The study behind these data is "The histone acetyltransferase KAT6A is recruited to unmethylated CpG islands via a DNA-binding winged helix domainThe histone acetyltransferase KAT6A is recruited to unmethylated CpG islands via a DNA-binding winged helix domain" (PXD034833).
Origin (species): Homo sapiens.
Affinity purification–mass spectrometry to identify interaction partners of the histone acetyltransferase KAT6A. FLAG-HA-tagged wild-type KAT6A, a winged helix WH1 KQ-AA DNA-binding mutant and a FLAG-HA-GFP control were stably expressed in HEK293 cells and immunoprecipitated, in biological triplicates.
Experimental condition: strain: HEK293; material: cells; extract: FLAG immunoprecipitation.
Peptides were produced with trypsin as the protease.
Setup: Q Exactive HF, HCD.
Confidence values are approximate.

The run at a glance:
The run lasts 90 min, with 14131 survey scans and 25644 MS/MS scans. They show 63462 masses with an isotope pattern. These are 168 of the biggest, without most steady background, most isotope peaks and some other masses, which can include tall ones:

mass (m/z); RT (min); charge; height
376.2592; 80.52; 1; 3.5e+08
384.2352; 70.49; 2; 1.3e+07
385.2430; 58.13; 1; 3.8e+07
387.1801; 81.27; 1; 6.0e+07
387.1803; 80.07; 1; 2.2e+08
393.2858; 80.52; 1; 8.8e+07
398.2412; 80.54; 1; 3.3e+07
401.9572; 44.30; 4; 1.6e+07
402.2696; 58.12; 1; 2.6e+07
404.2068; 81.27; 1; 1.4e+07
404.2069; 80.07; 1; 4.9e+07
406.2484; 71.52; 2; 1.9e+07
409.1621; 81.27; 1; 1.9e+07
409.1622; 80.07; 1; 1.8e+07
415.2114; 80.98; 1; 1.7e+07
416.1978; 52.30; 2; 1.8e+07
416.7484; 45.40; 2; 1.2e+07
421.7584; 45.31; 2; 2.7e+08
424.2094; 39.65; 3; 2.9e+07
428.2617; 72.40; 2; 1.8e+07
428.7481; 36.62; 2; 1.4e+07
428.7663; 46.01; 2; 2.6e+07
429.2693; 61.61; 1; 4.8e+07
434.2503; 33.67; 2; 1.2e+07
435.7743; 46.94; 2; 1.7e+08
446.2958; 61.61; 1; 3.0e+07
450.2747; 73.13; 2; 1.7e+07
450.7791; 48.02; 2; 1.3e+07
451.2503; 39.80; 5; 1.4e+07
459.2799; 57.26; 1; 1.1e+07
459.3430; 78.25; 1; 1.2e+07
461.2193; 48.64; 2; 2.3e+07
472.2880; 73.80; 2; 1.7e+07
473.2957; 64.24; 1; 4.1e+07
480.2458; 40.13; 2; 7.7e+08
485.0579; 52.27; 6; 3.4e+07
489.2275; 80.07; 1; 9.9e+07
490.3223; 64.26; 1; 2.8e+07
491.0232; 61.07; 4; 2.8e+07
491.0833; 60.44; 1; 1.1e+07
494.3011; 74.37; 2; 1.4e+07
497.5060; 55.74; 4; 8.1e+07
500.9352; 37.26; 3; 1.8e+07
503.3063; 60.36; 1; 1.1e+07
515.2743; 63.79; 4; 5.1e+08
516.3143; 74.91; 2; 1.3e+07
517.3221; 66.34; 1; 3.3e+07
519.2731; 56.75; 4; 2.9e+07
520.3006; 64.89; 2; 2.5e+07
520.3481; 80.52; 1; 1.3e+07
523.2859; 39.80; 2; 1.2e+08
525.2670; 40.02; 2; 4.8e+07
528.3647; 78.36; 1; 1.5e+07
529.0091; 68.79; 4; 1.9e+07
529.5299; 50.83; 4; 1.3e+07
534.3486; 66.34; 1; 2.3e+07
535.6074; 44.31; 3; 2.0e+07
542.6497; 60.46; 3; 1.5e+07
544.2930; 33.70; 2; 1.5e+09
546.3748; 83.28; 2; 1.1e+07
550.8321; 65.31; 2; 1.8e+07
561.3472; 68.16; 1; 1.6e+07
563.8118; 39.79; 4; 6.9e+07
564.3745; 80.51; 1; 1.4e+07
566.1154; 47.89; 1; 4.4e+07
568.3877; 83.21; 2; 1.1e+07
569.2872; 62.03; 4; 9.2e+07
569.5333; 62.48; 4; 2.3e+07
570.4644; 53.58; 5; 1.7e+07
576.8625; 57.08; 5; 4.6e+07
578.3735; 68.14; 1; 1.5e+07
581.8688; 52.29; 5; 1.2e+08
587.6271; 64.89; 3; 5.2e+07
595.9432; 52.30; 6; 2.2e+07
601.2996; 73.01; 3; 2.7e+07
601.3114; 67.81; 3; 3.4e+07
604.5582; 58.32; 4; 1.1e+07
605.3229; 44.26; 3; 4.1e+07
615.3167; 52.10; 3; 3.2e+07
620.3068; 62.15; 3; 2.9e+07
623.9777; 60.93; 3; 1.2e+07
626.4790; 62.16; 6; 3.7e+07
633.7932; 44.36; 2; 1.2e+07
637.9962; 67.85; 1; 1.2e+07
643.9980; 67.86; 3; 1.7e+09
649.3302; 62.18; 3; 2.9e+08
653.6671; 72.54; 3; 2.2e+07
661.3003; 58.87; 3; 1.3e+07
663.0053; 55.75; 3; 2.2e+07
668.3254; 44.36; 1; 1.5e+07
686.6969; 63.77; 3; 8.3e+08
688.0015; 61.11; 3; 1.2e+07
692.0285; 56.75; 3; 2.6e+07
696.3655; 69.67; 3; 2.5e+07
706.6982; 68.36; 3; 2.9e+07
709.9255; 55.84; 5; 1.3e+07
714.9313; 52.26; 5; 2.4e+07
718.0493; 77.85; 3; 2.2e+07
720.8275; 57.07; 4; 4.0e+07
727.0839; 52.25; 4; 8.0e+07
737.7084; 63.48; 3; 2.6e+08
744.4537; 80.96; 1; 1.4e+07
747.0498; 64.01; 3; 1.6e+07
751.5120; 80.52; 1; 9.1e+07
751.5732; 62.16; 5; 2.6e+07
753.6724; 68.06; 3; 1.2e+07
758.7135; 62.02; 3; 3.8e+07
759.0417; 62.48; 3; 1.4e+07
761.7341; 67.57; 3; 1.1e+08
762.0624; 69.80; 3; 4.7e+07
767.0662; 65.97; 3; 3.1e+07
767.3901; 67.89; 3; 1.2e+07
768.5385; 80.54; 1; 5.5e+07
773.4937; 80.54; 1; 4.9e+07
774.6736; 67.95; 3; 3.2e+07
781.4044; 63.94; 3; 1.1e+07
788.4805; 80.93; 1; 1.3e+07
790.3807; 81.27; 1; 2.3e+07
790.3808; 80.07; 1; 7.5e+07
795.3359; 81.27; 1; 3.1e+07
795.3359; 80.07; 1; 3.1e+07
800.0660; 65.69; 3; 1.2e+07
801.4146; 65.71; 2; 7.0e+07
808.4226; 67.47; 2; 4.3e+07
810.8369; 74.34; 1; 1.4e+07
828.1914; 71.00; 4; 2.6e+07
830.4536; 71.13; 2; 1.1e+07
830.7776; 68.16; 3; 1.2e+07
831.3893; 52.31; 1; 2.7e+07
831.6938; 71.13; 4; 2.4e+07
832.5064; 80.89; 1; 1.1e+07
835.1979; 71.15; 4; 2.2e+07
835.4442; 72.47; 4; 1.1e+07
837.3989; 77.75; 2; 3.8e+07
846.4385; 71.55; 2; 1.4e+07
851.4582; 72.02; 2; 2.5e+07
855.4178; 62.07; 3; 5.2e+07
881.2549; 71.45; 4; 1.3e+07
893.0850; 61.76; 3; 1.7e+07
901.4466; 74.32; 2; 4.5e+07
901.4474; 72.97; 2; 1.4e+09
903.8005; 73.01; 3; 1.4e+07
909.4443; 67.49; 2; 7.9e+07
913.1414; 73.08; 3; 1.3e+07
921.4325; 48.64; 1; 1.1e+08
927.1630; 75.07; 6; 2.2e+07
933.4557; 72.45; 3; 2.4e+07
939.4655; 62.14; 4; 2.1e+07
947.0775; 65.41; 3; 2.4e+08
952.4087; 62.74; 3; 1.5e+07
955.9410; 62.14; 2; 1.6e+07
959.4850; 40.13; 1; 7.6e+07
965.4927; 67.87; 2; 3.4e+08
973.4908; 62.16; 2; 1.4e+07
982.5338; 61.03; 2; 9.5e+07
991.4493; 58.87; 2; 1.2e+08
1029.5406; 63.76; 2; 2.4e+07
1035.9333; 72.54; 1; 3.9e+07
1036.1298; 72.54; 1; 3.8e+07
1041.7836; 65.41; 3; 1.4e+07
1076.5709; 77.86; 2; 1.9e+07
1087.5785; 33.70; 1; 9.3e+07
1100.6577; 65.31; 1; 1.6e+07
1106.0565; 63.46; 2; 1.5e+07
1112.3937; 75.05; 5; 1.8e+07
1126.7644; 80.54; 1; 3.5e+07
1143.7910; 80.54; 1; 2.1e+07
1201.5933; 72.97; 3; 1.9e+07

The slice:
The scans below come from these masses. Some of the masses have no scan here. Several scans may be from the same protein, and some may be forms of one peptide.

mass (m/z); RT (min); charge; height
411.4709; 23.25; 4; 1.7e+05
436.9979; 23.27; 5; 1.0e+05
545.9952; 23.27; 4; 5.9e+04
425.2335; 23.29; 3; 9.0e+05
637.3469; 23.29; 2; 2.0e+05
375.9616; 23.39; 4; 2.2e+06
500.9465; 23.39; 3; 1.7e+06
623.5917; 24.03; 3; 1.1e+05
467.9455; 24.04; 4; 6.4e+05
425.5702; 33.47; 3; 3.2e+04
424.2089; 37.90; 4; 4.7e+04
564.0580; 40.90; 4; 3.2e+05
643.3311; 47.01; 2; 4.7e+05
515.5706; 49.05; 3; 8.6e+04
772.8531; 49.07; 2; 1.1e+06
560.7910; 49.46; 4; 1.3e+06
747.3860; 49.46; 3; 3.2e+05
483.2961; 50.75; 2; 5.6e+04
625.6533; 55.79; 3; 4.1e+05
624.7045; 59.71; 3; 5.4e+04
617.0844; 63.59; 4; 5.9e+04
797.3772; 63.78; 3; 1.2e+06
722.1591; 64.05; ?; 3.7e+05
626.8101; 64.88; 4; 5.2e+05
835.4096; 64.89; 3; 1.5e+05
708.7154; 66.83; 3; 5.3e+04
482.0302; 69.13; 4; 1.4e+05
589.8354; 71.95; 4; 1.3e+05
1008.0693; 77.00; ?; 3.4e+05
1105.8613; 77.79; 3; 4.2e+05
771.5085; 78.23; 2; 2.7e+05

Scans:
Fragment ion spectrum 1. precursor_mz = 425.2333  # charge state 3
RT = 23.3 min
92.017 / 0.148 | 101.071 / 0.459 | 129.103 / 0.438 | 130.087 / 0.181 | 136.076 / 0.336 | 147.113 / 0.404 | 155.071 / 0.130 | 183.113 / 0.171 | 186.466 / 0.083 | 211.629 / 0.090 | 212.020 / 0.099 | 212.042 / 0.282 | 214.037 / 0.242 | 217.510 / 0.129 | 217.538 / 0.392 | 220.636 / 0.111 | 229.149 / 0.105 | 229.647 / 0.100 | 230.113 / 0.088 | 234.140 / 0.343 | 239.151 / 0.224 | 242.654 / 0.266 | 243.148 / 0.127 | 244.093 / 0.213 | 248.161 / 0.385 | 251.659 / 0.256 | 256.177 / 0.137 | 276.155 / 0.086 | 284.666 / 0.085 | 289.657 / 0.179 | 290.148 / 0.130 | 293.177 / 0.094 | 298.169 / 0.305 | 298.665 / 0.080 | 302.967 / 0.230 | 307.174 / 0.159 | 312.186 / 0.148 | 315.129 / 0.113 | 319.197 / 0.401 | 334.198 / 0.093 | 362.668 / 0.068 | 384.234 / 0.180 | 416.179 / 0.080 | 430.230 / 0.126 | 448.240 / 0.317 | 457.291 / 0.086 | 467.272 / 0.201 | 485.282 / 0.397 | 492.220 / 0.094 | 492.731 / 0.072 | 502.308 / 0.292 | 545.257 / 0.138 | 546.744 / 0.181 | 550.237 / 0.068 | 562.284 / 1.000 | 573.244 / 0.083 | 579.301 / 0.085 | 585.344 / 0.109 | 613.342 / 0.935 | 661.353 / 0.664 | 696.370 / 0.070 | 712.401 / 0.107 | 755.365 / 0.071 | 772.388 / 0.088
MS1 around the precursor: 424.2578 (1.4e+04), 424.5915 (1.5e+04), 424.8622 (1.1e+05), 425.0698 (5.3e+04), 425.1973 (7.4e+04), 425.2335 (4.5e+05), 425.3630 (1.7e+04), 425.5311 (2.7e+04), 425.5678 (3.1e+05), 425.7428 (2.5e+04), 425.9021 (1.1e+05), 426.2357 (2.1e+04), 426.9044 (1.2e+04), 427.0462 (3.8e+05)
Assignments: 147.113 is y1, 248.161 is y2, 319.197 is y3, 448.240 is y4, 562.284 is y5, 661.353 is y6, 256.177 is b2, 384.234 is b3, 485.282 is b4, 243.148 is b4 2+, 613.342 is b5, 307.174 is b5 2+, 129.103 is y1-H2O, 130.087 is y1-NH3, 430.230 is y4-H2O, 545.257 is y5-NH3, 772.388 is y7-NH3, 579.301 is y10-NH3 2+, 239.151 is b2-NH3, 467.272 is b4-H2O, 234.140 is b4-H2O 2+, 298.169 is b5-H2O 2+, 298.665 is b5-NH3 2+, 457.291 is a4, 585.344 is a5, 230.113 is internal-QT, 244.093 is internal-NE, 315.129 is internal-NEA, 416.179 is internal-NEAT, 101.071 is imm(Q)
Suggested sequence: VRQTQVNEATK
Posterior probability: 0.99
Not ruled out: -

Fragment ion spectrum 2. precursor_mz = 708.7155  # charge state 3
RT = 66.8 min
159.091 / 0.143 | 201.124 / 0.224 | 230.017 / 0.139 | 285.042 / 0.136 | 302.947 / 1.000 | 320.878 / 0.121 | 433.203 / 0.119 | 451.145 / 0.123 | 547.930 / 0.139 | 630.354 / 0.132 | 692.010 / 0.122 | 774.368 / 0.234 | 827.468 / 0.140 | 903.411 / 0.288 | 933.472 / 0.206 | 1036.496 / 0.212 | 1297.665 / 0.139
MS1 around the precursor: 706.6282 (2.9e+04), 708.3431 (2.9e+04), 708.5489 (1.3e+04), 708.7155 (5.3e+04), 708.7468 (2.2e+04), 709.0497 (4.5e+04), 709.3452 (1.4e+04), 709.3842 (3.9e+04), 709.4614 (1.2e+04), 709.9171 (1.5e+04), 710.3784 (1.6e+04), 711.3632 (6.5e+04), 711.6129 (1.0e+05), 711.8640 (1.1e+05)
Assignments: 433.203 is y3, 774.368 is y6, 903.411 is y7, 1297.665 is y11, 201.124 is a2
Suggested sequence: DLSGVQKVPALLENQVEER
Posterior probability: 0.60
Not ruled out: anything else (prob. 0.40)

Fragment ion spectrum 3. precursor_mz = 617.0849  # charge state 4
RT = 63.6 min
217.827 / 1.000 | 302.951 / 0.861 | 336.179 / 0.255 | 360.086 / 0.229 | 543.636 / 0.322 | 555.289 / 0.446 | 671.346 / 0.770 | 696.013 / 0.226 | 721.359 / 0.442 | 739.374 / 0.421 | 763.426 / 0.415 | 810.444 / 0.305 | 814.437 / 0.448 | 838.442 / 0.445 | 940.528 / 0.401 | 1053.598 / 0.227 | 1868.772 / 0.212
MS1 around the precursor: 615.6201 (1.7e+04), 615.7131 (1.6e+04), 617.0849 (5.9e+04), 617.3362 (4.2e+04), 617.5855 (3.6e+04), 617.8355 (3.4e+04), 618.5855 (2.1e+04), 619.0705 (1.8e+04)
Assignments: 671.346 is y6, 336.179 is y6 2+, 940.528 is y9, 1053.598 is y10, 814.437 is y15 2+, 555.289 is b5, 739.374 is b7, 838.442 is b8, 721.359 is b7-H2O, 810.444 is a8
Suggested sequence: SRPVDPSVPFDSKLGVIPNVEGR
Posterior probability: 0.90
Not ruled out: -

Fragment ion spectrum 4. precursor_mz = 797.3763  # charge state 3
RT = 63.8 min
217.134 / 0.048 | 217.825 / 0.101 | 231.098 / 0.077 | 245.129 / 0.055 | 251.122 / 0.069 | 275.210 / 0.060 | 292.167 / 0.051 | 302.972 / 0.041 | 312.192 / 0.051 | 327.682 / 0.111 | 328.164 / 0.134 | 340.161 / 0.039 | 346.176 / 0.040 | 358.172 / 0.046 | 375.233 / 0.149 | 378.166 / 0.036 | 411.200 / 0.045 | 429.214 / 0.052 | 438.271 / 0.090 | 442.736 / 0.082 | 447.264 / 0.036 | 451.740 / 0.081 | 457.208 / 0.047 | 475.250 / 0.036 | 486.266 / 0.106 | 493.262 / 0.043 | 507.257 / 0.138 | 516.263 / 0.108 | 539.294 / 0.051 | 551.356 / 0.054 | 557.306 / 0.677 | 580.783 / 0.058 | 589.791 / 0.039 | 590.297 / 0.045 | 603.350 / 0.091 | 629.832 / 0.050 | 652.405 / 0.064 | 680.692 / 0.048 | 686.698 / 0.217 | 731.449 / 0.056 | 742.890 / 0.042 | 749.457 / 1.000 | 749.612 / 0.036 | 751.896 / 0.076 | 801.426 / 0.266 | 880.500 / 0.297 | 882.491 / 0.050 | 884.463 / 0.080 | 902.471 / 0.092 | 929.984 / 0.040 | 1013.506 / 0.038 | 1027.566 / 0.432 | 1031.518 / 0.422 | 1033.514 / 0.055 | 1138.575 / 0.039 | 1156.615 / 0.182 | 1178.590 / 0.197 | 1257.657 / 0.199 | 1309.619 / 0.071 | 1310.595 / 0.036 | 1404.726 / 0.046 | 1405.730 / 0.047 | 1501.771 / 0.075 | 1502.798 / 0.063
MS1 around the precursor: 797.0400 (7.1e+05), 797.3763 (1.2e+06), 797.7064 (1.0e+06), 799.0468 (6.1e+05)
Assignments: none made
Suggested sequence: no peptide assigned

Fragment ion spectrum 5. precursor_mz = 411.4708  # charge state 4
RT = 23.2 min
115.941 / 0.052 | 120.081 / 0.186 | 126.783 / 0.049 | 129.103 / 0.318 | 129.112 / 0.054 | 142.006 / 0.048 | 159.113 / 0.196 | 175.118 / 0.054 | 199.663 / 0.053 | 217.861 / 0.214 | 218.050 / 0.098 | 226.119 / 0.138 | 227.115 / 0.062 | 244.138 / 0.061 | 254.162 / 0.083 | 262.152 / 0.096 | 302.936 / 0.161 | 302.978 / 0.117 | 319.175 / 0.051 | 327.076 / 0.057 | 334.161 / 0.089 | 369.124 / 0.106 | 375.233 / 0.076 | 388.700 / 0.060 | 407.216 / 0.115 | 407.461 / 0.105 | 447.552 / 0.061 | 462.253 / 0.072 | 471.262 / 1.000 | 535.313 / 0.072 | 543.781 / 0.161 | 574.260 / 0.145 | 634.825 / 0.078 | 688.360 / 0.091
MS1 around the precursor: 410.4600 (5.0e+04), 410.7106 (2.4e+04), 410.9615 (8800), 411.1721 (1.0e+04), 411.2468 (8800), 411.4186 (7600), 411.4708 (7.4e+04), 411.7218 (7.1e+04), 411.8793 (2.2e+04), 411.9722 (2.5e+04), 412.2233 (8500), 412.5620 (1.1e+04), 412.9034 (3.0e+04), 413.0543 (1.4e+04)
Assignments: 175.118 is y1, 262.152 is y2, 375.233 is y3, 688.360 is y6, 471.262 is y8 2+, 535.313 is y9 2+, 244.138 is b2, 574.260 is b5, 319.175 is b8 3+, 634.825 is b11 2+, 462.253 is y8-H2O 2+, 227.115 is b2-NH3, 407.216 is precursor-NH3 4+, 254.162 is internal-PR, 129.112 is imm(R)
Suggested sequence: SRESNKPRPSELSR
Posterior probability: 0.99
Not ruled out: -

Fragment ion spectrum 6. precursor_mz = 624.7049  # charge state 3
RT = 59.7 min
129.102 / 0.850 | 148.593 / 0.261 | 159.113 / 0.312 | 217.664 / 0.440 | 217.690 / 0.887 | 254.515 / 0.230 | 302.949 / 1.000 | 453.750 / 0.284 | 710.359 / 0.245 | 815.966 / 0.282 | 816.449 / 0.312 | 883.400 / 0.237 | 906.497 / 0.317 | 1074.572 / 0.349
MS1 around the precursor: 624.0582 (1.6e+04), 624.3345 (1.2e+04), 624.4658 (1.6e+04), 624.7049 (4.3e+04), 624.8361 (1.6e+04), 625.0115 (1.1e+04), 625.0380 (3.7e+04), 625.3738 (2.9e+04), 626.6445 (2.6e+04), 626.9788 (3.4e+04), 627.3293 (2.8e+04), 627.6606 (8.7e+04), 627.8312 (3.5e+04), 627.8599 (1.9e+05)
Assignments: 710.359 is y6, 906.497 is y8, 453.750 is y8 2+, 1074.572 is y10, 815.966 is y15 2+, 129.102 is y1-H2O
Suggested sequence: KLFLAPKPAPVLESSFK
Posterior probability: 0.90
Not ruled out: -

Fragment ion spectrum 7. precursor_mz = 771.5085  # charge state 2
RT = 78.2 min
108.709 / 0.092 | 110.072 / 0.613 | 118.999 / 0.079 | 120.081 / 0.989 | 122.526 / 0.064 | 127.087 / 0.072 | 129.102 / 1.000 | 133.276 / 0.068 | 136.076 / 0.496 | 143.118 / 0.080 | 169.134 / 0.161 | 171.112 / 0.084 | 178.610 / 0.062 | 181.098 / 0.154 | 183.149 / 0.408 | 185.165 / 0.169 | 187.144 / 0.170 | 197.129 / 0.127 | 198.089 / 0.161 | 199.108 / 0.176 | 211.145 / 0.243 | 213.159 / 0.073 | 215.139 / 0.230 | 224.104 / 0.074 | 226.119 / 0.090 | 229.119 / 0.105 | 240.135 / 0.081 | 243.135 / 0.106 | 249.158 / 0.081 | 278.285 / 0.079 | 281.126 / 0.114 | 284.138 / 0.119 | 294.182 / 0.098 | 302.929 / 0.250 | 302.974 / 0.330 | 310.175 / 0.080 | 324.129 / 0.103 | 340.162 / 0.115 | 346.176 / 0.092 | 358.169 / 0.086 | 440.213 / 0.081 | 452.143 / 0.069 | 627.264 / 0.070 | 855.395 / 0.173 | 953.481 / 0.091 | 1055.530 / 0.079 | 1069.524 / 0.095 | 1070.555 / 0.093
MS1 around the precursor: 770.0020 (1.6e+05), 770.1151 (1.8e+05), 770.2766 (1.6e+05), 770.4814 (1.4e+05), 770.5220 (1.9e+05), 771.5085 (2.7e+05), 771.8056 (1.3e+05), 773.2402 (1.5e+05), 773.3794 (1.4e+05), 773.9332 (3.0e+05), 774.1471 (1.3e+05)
Assignments: none made
Suggested sequence: unidentified

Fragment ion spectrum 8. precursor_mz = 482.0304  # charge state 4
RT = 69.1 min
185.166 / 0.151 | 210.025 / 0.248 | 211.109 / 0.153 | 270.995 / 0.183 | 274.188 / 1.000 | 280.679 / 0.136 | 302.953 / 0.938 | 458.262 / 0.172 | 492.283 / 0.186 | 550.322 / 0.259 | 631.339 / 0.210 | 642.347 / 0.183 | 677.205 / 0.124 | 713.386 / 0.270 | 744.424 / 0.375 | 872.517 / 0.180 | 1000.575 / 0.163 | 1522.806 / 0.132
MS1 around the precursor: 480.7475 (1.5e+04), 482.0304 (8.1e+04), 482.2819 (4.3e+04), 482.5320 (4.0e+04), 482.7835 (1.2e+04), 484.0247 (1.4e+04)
Assignments: 274.188 is y2, 631.339 is y5, 744.424 is y6, 872.517 is y7, 1000.575 is y8, 550.322 is y9 2+, 458.262 is b4, 642.347 is b6, 713.386 is b7, 492.283 is y8-NH3 2+
Suggested sequence: TKIDPSALVQKLELDVR
Posterior probability: 0.99
Not ruled out: -

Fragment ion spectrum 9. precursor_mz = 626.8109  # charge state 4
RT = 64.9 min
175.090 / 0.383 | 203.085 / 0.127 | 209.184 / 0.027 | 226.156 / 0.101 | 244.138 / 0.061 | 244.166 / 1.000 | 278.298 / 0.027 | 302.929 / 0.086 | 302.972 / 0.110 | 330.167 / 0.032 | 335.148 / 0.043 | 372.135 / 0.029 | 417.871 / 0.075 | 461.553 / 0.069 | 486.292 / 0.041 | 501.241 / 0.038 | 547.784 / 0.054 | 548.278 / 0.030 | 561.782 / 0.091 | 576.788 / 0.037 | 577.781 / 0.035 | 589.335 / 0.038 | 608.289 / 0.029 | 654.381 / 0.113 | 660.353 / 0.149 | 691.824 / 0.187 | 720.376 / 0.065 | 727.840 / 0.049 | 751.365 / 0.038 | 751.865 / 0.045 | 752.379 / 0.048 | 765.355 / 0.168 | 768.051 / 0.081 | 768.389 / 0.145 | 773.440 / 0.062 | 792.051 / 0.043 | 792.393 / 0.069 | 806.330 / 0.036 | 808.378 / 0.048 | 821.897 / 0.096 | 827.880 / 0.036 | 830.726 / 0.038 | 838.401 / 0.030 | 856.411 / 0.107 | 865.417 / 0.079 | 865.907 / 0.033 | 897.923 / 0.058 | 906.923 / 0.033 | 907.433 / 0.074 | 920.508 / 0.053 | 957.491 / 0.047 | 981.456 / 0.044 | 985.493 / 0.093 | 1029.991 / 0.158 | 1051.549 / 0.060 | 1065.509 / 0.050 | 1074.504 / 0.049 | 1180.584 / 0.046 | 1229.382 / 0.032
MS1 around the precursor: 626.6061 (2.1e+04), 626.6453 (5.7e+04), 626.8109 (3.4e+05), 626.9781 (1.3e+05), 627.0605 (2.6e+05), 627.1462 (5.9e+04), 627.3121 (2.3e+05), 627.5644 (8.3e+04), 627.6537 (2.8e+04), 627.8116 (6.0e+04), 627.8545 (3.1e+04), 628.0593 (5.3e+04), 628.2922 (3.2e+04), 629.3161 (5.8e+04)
Assignments: 244.166 is y2, 660.353 is y6, 773.440 is y7, 920.508 is y8, 1051.549 is y9, 1180.584 is y10, 768.051 is y20 3+, 203.085 is b2, 226.156 is y2-H2O, 175.090 is a2, 330.167 is internal-TLD, 768.389 is y20 3+ M+1
Suggested sequence: MAPSAEERTTIHEMFLSTLDPK
Posterior probability: 0.90
Not ruled out: -

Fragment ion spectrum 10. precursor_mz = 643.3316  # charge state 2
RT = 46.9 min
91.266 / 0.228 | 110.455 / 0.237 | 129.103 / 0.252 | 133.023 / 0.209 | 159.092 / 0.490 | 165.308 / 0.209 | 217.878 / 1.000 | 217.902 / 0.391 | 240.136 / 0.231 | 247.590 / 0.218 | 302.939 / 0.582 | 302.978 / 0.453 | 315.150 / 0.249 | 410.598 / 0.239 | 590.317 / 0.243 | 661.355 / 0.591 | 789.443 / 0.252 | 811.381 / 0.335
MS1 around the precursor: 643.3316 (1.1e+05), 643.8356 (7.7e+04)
Assignments: 590.317 is y5, 661.355 is y6, 789.443 is y7, 811.381 is b7, 129.103 is y1-H2O, 159.092 is imm(W)
Suggested sequence: (pyro)-QAWQKADINTK
Posterior probability: 0.90
Not ruled out: -

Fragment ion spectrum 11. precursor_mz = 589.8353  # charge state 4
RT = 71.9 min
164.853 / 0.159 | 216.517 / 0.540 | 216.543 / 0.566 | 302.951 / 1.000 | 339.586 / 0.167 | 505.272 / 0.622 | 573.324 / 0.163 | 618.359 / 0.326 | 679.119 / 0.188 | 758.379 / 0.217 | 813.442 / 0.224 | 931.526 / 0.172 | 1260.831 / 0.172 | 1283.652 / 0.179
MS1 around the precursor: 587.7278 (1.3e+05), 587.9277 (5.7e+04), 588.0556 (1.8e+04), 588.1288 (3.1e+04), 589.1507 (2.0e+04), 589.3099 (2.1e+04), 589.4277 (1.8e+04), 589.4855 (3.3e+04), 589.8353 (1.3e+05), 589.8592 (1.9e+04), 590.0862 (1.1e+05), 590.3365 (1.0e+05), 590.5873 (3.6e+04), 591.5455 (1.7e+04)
Assignments: 505.272 is y4, 618.359 is y5, 931.526 is y8, 758.379 is b8, 813.442 is b16 2+
Suggested sequence: LRSGGTEGLLAEKLEALITQTR
Posterior probability: 0.60
Not ruled out: anything else (prob. 0.40)

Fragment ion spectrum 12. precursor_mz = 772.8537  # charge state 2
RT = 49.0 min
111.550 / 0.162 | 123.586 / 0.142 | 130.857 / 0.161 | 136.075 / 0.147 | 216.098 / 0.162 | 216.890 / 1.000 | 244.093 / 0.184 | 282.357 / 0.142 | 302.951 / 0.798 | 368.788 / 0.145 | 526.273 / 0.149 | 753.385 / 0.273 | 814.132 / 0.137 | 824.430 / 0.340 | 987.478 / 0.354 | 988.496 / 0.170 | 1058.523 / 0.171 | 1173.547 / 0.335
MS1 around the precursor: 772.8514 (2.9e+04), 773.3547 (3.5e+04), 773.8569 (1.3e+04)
Assignments: 753.385 is y6, 824.430 is y7, 987.478 is y8, 1058.523 is y9, 1173.547 is y10, 244.093 is b2, 216.098 is a2, 136.075 is imm(Y)
Suggested sequence: NEQDAYAINSYTR
Posterior probability: 0.99
Not ruled out: -

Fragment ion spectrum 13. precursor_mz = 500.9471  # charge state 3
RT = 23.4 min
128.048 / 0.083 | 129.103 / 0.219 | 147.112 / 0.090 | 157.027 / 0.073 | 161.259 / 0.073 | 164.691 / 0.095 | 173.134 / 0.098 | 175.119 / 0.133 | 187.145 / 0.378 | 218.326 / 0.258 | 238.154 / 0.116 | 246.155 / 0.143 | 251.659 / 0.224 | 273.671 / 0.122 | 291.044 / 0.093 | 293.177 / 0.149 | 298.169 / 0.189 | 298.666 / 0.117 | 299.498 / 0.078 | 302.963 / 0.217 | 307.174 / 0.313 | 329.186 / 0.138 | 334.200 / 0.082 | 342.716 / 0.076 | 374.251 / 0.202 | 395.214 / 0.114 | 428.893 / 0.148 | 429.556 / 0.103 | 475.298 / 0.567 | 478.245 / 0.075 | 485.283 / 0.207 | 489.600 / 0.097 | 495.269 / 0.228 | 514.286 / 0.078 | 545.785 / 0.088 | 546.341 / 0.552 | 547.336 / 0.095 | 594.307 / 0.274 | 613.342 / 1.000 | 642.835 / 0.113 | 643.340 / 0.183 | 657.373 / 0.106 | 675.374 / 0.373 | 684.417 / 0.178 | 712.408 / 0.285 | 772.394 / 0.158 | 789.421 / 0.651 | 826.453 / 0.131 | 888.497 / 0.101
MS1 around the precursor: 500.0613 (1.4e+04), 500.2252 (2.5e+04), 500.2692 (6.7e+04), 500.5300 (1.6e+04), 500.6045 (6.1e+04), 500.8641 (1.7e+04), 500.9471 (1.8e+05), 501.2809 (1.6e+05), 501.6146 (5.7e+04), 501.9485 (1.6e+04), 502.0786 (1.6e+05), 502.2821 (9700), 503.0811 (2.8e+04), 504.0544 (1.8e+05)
Compared with scan 1, this peptide measures about 227.14 Da heavier. Recurring here: that scan's b4, b5 and b5 2+. Shifted by that mass: scan 1's y1 to 374.251 (y3 here), y2 to 475.298 (y4 here), y3 to 546.341 (y5 here), y4 to 675.374 (y6 here), y5 to 789.421 (y7 here).
Assignments: 175.119 is y1, 246.155 is y2, 374.251 is y3, 475.298 is y4, 238.154 is y4 2+, 546.341 is y5, 273.671 is y5 2+, 675.374 is y6, 789.421 is y7, 395.214 is y7 2+, 888.497 is y8, 485.283 is b4, 613.342 is b5, 307.174 is b5 2+, 712.408 is b6, 826.453 is b7, 478.245 is b8 2+, 657.373 is y6-H2O, 329.186 is y6-H2O 2+, 772.394 is y7-NH3, 298.169 is b5-H2O 2+, 684.417 is a6, 495.269 is precursor-NH3 3+
Suggested sequence: VRQTQVNEATKAR
Posterior probability: 0.99
Not ruled out: -

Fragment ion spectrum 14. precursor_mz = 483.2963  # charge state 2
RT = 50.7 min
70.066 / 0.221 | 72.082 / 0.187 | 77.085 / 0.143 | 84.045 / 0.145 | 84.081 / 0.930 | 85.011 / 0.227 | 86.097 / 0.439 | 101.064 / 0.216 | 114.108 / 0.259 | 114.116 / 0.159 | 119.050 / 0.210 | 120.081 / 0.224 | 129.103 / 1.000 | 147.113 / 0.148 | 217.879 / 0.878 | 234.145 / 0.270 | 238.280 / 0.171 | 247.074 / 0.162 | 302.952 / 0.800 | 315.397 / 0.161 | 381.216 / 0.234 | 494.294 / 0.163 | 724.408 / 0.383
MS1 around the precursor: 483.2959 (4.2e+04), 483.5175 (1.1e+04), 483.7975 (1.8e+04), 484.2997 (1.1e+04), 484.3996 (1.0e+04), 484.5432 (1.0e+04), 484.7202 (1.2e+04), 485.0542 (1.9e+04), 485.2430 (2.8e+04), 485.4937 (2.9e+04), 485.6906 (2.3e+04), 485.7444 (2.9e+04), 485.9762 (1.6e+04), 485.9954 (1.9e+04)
Assignments: 147.113 is y1, 234.145 is y2, 381.216 is y3, 494.294 is y4, 724.408 is y6, 129.103 is y1-H2O, 72.082 is imm(V), 84.081 is imm(K-NH3), 86.097 is imm(L/I), 120.081 is imm(F)
Suggested sequence: KLMVIFSK
Posterior probability: 0.99
Not ruled out: -

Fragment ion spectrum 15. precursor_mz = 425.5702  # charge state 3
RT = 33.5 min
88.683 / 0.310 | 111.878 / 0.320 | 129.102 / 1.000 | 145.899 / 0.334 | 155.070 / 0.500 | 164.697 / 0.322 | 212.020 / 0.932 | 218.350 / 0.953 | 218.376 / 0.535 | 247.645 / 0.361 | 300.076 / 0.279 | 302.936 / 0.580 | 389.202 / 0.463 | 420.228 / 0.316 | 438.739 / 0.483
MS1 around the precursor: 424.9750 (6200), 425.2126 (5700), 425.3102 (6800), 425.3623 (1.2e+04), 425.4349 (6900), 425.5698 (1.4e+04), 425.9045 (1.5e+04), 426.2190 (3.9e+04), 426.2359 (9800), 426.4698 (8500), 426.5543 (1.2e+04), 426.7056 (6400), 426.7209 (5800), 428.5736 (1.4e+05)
Assignments: 247.645 is y3 2+, 389.202 is y6 2+, 438.739 is y7 2+
Suggested sequence: NGVKVPGEYRR
Posterior probability: 0.80
Not ruled out: anything else (prob. 0.20)

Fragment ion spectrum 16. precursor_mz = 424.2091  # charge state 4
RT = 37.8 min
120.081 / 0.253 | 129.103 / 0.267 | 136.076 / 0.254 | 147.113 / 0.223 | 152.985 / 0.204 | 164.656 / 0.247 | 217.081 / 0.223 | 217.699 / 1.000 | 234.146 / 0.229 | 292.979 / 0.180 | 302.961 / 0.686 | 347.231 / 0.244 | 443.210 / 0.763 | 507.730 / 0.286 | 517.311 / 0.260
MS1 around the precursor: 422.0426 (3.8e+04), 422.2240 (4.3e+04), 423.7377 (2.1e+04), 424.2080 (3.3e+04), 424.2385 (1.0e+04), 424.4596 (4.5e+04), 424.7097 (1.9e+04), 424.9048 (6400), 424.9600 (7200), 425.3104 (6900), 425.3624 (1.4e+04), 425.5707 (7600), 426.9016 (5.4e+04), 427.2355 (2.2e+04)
Assignments: 147.113 is y1, 234.146 is y2, 347.231 is y3, 443.210 is b8 2+, 507.730 is b9 2+, 129.103 is y1-H2O, 120.081 is imm(F)
Suggested sequence: ARREAGEDEEGFLSK
Posterior probability: 0.90
Not ruled out: -

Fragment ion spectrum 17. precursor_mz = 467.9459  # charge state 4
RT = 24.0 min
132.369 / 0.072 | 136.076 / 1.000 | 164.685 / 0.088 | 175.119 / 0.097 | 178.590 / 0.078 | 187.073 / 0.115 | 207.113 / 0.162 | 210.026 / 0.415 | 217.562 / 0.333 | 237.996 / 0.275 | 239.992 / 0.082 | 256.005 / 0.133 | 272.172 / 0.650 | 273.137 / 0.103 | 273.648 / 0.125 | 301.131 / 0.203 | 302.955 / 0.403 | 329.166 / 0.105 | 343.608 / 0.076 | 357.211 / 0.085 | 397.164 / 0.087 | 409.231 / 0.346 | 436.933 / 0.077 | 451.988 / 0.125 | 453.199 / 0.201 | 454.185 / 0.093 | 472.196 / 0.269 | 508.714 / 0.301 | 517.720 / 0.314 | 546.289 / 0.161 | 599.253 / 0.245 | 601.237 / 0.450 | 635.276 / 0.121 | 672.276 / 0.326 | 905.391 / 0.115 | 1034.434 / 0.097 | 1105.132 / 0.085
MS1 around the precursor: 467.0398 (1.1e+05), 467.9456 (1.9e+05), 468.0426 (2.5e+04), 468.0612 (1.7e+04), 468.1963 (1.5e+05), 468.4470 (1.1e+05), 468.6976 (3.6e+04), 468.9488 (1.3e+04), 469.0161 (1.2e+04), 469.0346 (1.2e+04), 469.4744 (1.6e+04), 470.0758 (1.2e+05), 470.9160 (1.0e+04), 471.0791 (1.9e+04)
Assignments: 175.119 is y1, 272.172 is y2, 409.231 is y3, 546.289 is y4, 273.648 is y4 2+, 905.391 is y7, 453.199 is y7 2+, 1034.434 is y8, 517.720 is y8 2+, 599.253 is y9 2+, 301.131 is b2, 472.196 is b4, 601.237 is b5, 672.276 is b6, 329.166 is y5-H2O 2+, 508.714 is y8-H2O 2+, 397.164 is b3-H2O, 454.185 is b4-H2O, 273.137 is a2, 187.073 is internal-GE, 136.076 is imm(Y)
Suggested sequence: HYNGEAYEDDEHHPR
Posterior probability: 0.99
Not ruled out: -

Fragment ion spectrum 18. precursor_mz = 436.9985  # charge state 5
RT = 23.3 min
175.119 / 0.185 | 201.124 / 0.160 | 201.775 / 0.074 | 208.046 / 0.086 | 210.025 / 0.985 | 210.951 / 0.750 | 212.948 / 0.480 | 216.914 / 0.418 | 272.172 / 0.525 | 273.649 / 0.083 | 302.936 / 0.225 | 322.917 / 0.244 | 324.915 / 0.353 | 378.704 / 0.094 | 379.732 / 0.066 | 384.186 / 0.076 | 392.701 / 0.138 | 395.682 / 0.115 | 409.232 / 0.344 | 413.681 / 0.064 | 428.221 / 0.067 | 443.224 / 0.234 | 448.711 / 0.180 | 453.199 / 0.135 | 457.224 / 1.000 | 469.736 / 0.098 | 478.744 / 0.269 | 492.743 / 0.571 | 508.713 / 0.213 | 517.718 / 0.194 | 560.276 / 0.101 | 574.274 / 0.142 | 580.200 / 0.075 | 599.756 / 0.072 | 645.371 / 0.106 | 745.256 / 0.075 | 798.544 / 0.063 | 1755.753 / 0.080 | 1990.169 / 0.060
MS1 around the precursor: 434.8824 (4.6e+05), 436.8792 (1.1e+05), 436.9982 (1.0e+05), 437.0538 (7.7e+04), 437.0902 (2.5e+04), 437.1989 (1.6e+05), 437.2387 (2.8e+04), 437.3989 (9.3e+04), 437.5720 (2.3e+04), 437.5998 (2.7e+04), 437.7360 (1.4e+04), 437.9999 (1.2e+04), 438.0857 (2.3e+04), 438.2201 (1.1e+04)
Relative to scan 17, the neutral mass is about 312.20 Da heavier. Recurring here: that scan's y1, y2, y3, y4 2+, y7 2+ and y8 2+.
Assignments: 175.119 is y1, 272.172 is y2, 409.232 is y3, 273.649 is y4 2+, 395.682 is y6 2+, 453.199 is y7 2+, 517.718 is y8 2+, 392.701 is b6 2+, 457.224 is b7 2+, 492.743 is b8 2+, 574.274 is b9 2+, 508.713 is y8-H2O 2+, 384.186 is b6-NH3 2+, 448.711 is b7-NH3 2+
Suggested sequence: RRHYNGEAYEDDEHHPR
Posterior probability: 0.99
Not ruled out: -

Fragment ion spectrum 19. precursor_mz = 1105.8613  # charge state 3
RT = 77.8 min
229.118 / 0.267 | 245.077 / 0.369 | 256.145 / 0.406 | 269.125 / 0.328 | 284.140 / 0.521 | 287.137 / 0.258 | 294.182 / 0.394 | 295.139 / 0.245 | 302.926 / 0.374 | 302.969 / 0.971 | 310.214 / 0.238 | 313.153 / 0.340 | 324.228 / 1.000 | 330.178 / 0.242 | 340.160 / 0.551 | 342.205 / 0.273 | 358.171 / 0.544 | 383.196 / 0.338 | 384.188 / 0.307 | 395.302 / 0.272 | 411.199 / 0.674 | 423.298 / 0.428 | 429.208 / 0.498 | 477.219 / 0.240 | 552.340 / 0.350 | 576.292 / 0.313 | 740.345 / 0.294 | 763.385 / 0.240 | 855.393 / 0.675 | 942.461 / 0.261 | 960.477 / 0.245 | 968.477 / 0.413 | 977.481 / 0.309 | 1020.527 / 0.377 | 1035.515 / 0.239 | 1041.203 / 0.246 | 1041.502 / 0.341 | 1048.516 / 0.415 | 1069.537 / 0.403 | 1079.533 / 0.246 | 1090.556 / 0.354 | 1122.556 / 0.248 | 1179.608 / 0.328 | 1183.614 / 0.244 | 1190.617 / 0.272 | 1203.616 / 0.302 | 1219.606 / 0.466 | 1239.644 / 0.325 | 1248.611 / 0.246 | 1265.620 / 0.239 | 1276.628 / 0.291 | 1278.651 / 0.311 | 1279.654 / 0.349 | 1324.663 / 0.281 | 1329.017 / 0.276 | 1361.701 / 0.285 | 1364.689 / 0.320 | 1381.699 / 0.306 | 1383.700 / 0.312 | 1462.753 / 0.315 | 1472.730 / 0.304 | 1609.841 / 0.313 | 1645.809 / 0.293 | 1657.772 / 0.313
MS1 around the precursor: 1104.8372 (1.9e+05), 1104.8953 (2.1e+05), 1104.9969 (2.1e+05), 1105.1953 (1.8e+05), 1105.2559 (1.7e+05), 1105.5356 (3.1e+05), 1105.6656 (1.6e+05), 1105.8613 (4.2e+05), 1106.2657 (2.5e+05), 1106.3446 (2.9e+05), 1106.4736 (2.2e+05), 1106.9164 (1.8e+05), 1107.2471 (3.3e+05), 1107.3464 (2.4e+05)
Assignments: 477.219 is y4, 1609.841 is y14, 1048.516 is y18 2+, 977.481 is b8, 1090.556 is b9, 1219.606 is b10
Suggested sequence: MLDLLEDFLEHEGYKYERIDGGITGNMR as its M+1 isotope
Posterior probability: 0.45
Not ruled out: anything else (prob. 0.55)

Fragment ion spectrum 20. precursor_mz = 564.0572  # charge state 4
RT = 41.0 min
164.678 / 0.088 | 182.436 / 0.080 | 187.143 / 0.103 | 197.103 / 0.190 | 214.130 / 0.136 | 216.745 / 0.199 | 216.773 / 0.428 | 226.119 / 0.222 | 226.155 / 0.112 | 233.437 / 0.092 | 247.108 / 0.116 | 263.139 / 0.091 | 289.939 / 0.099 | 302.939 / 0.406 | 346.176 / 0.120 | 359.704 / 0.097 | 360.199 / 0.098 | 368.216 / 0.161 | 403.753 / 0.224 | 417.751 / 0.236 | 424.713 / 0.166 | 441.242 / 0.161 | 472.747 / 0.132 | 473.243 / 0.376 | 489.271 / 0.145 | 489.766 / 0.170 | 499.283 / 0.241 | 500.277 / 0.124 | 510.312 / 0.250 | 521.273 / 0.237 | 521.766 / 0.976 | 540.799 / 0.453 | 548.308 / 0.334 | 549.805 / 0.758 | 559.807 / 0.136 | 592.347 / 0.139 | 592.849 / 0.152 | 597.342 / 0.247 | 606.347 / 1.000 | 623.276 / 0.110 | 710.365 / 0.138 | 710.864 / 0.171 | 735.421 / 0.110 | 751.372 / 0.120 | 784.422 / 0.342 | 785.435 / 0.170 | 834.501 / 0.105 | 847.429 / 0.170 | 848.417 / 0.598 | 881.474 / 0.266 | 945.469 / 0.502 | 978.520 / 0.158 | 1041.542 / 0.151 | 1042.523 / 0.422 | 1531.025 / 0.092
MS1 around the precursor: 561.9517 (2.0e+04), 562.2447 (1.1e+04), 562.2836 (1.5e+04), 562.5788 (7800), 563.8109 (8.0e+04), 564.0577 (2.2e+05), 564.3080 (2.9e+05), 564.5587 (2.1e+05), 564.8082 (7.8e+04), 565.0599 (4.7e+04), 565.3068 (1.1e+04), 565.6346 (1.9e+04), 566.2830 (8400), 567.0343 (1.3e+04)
Assignments: 623.276 is y5, 751.372 is y6, 848.417 is y7, 424.713 is y7 2+, 945.469 is y8, 473.243 is y8 2+, 1042.523 is y9, 521.766 is y9 2+, 710.365 is y12 2+, 214.130 is b2, 510.312 is b5, 735.421 is b7, 368.216 is b7 2+, 834.501 is b8, 417.751 is b8 2+, 499.283 is b9 2+, 549.805 is b10 2+, 606.347 is b11 2+, 784.422 is y7-CH4SO, 881.474 is y8-CH4SO, 441.242 is y8-CH4SO 2+, 978.520 is y9-CH4SO, 489.766 is y9-CH4SO 2+, 197.103 is b2-NH3, 359.704 is b7-NH3 2+, 540.799 is b10-H2O 2+, 597.342 is b11-H2O 2+, 559.807 is precursor-NH3 4+, 226.119 is internal-PQ, 226.155 is internal-PK, 263.139 is internal-VY, 710.864 is y12 2+ M+1
Suggested sequence: GRPKAPQVYTIPPPKEQ(deam)M(ox)AK
Posterior probability: 0.95
Not ruled out: -

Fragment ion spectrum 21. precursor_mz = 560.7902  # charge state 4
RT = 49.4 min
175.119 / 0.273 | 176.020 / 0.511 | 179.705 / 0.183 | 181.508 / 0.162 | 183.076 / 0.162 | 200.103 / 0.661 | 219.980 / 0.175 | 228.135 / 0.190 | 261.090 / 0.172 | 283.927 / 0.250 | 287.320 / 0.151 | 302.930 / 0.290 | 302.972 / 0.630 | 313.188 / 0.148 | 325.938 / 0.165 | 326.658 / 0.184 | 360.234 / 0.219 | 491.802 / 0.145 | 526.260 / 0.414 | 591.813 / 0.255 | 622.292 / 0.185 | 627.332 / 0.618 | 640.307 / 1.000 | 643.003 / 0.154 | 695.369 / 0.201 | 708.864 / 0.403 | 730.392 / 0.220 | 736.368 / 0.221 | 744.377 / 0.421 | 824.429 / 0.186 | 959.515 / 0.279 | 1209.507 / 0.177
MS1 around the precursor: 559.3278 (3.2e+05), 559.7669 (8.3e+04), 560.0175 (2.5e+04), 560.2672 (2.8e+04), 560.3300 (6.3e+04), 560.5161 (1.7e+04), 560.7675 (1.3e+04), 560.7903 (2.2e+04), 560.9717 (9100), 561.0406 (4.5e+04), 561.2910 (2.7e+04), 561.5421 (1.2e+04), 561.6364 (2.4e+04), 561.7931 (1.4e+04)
Assignments: 175.119 is y1, 526.260 is y4, 640.307 is y5, 824.429 is y7, 591.813 is b10 2+, 627.332 is b11 2+, 708.864 is b12 2+, 744.377 is b13 2+, 622.292 is y5-H2O, 736.368 is y6-NH3, 228.135 is internal-LN
Suggested sequence: KLNIARNEQDAYAINSYTR
Posterior probability: 0.90
Not ruled out: -

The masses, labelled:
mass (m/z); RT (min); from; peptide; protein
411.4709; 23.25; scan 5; SRESNKPRPSELSR; SLX9
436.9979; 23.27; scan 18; RRHYNGEAYEDDEHHPR; DNAJA1
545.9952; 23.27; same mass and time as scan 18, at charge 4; RRHYNGEAYEDDEHHPR; DNAJA1
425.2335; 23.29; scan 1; VRQTQVNEATK; PRPF31
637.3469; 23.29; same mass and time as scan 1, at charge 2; VRQTQVNEATK; PRPF31
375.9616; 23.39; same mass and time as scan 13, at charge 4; VRQTQVNEATKAR; PRPF31
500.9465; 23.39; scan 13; VRQTQVNEATKAR; PRPF31
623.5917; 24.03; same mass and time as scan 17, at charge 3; HYNGEAYEDDEHHPR; DNAJA1
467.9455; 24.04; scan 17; HYNGEAYEDDEHHPR; DNAJA1
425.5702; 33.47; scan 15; NGVKVPGEYRR (uncertain); TP53BP2, if the peptide is right
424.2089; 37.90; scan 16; ARREAGEDEEGFLSK; DNAJA3
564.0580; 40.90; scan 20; GRPKAPQVYTIPPPKEQ(deam)M(ox)AK; -
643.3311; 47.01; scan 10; (pyro)-QAWQKADINTK; RPL14
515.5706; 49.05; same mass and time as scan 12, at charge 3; NEQDAYAINSYTR; ACAT1
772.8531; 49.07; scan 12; NEQDAYAINSYTR; ACAT1
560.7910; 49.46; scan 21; KLNIARNEQDAYAINSYTR; ACAT1
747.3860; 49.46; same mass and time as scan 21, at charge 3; KLNIARNEQDAYAINSYTR; ACAT1
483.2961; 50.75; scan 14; KLMVIFSK; SDF4
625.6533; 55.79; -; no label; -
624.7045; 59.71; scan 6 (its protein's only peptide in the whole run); KLFLAPKPAPVLESSFK; AP3B2 (rests on one peptide)
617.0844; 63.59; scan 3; SRPVDPSVPFDSKLGVIPNVEGR; FDXR
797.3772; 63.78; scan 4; no label; -
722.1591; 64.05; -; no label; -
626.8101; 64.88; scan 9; MAPSAEERTTIHEMFLSTLDPK; ACOT9
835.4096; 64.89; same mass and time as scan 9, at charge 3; MAPSAEERTTIHEMFLSTLDPK; ACOT9
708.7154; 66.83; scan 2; DLSGVQKVPALLENQVEER (uncertain); RIOK1, if the peptide is right
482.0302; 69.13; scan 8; TKIDPSALVQKLELDVR; SLX9
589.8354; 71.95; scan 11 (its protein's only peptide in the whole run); LRSGGTEGLLAEKLEALITQTR (uncertain); SRP68, if the peptide is right (rests on one peptide)
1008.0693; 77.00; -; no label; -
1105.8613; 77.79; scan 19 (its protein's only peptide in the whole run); MLDLLEDFLEHEGYKYERIDGGITGNMR as its M+1 isotope (only a guess); CHD4, if the peptide is right (rests on one peptide)
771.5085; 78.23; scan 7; no label; -

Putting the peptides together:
- Scans 1 and 13: 2 peptides of U4/U6 small nuclear ribonucleoprotein Prp31 (PRPF31, Q8WWY3). These scans cover residues 407-419 of its 499 residues.
- Scans 5 and 8: 2 peptides of Ribosome biogenesis protein SLX9 homolog (SLX9, Q9NSI2). These scans cover residues 56-72 and 167-180 of its 230 residues.
- Scans 12 and 21: 2 peptides of Acetyl-CoA acetyltransferase, mitochondrial (ACAT1, P24752). These scans cover residues 203-221 of its 427 residues.
- Scans 17 and 18: 2 peptides of DnaJ homolog subfamily A member 1 (DNAJA1, P31689). These scans cover residues 373-389 of its 397 residues.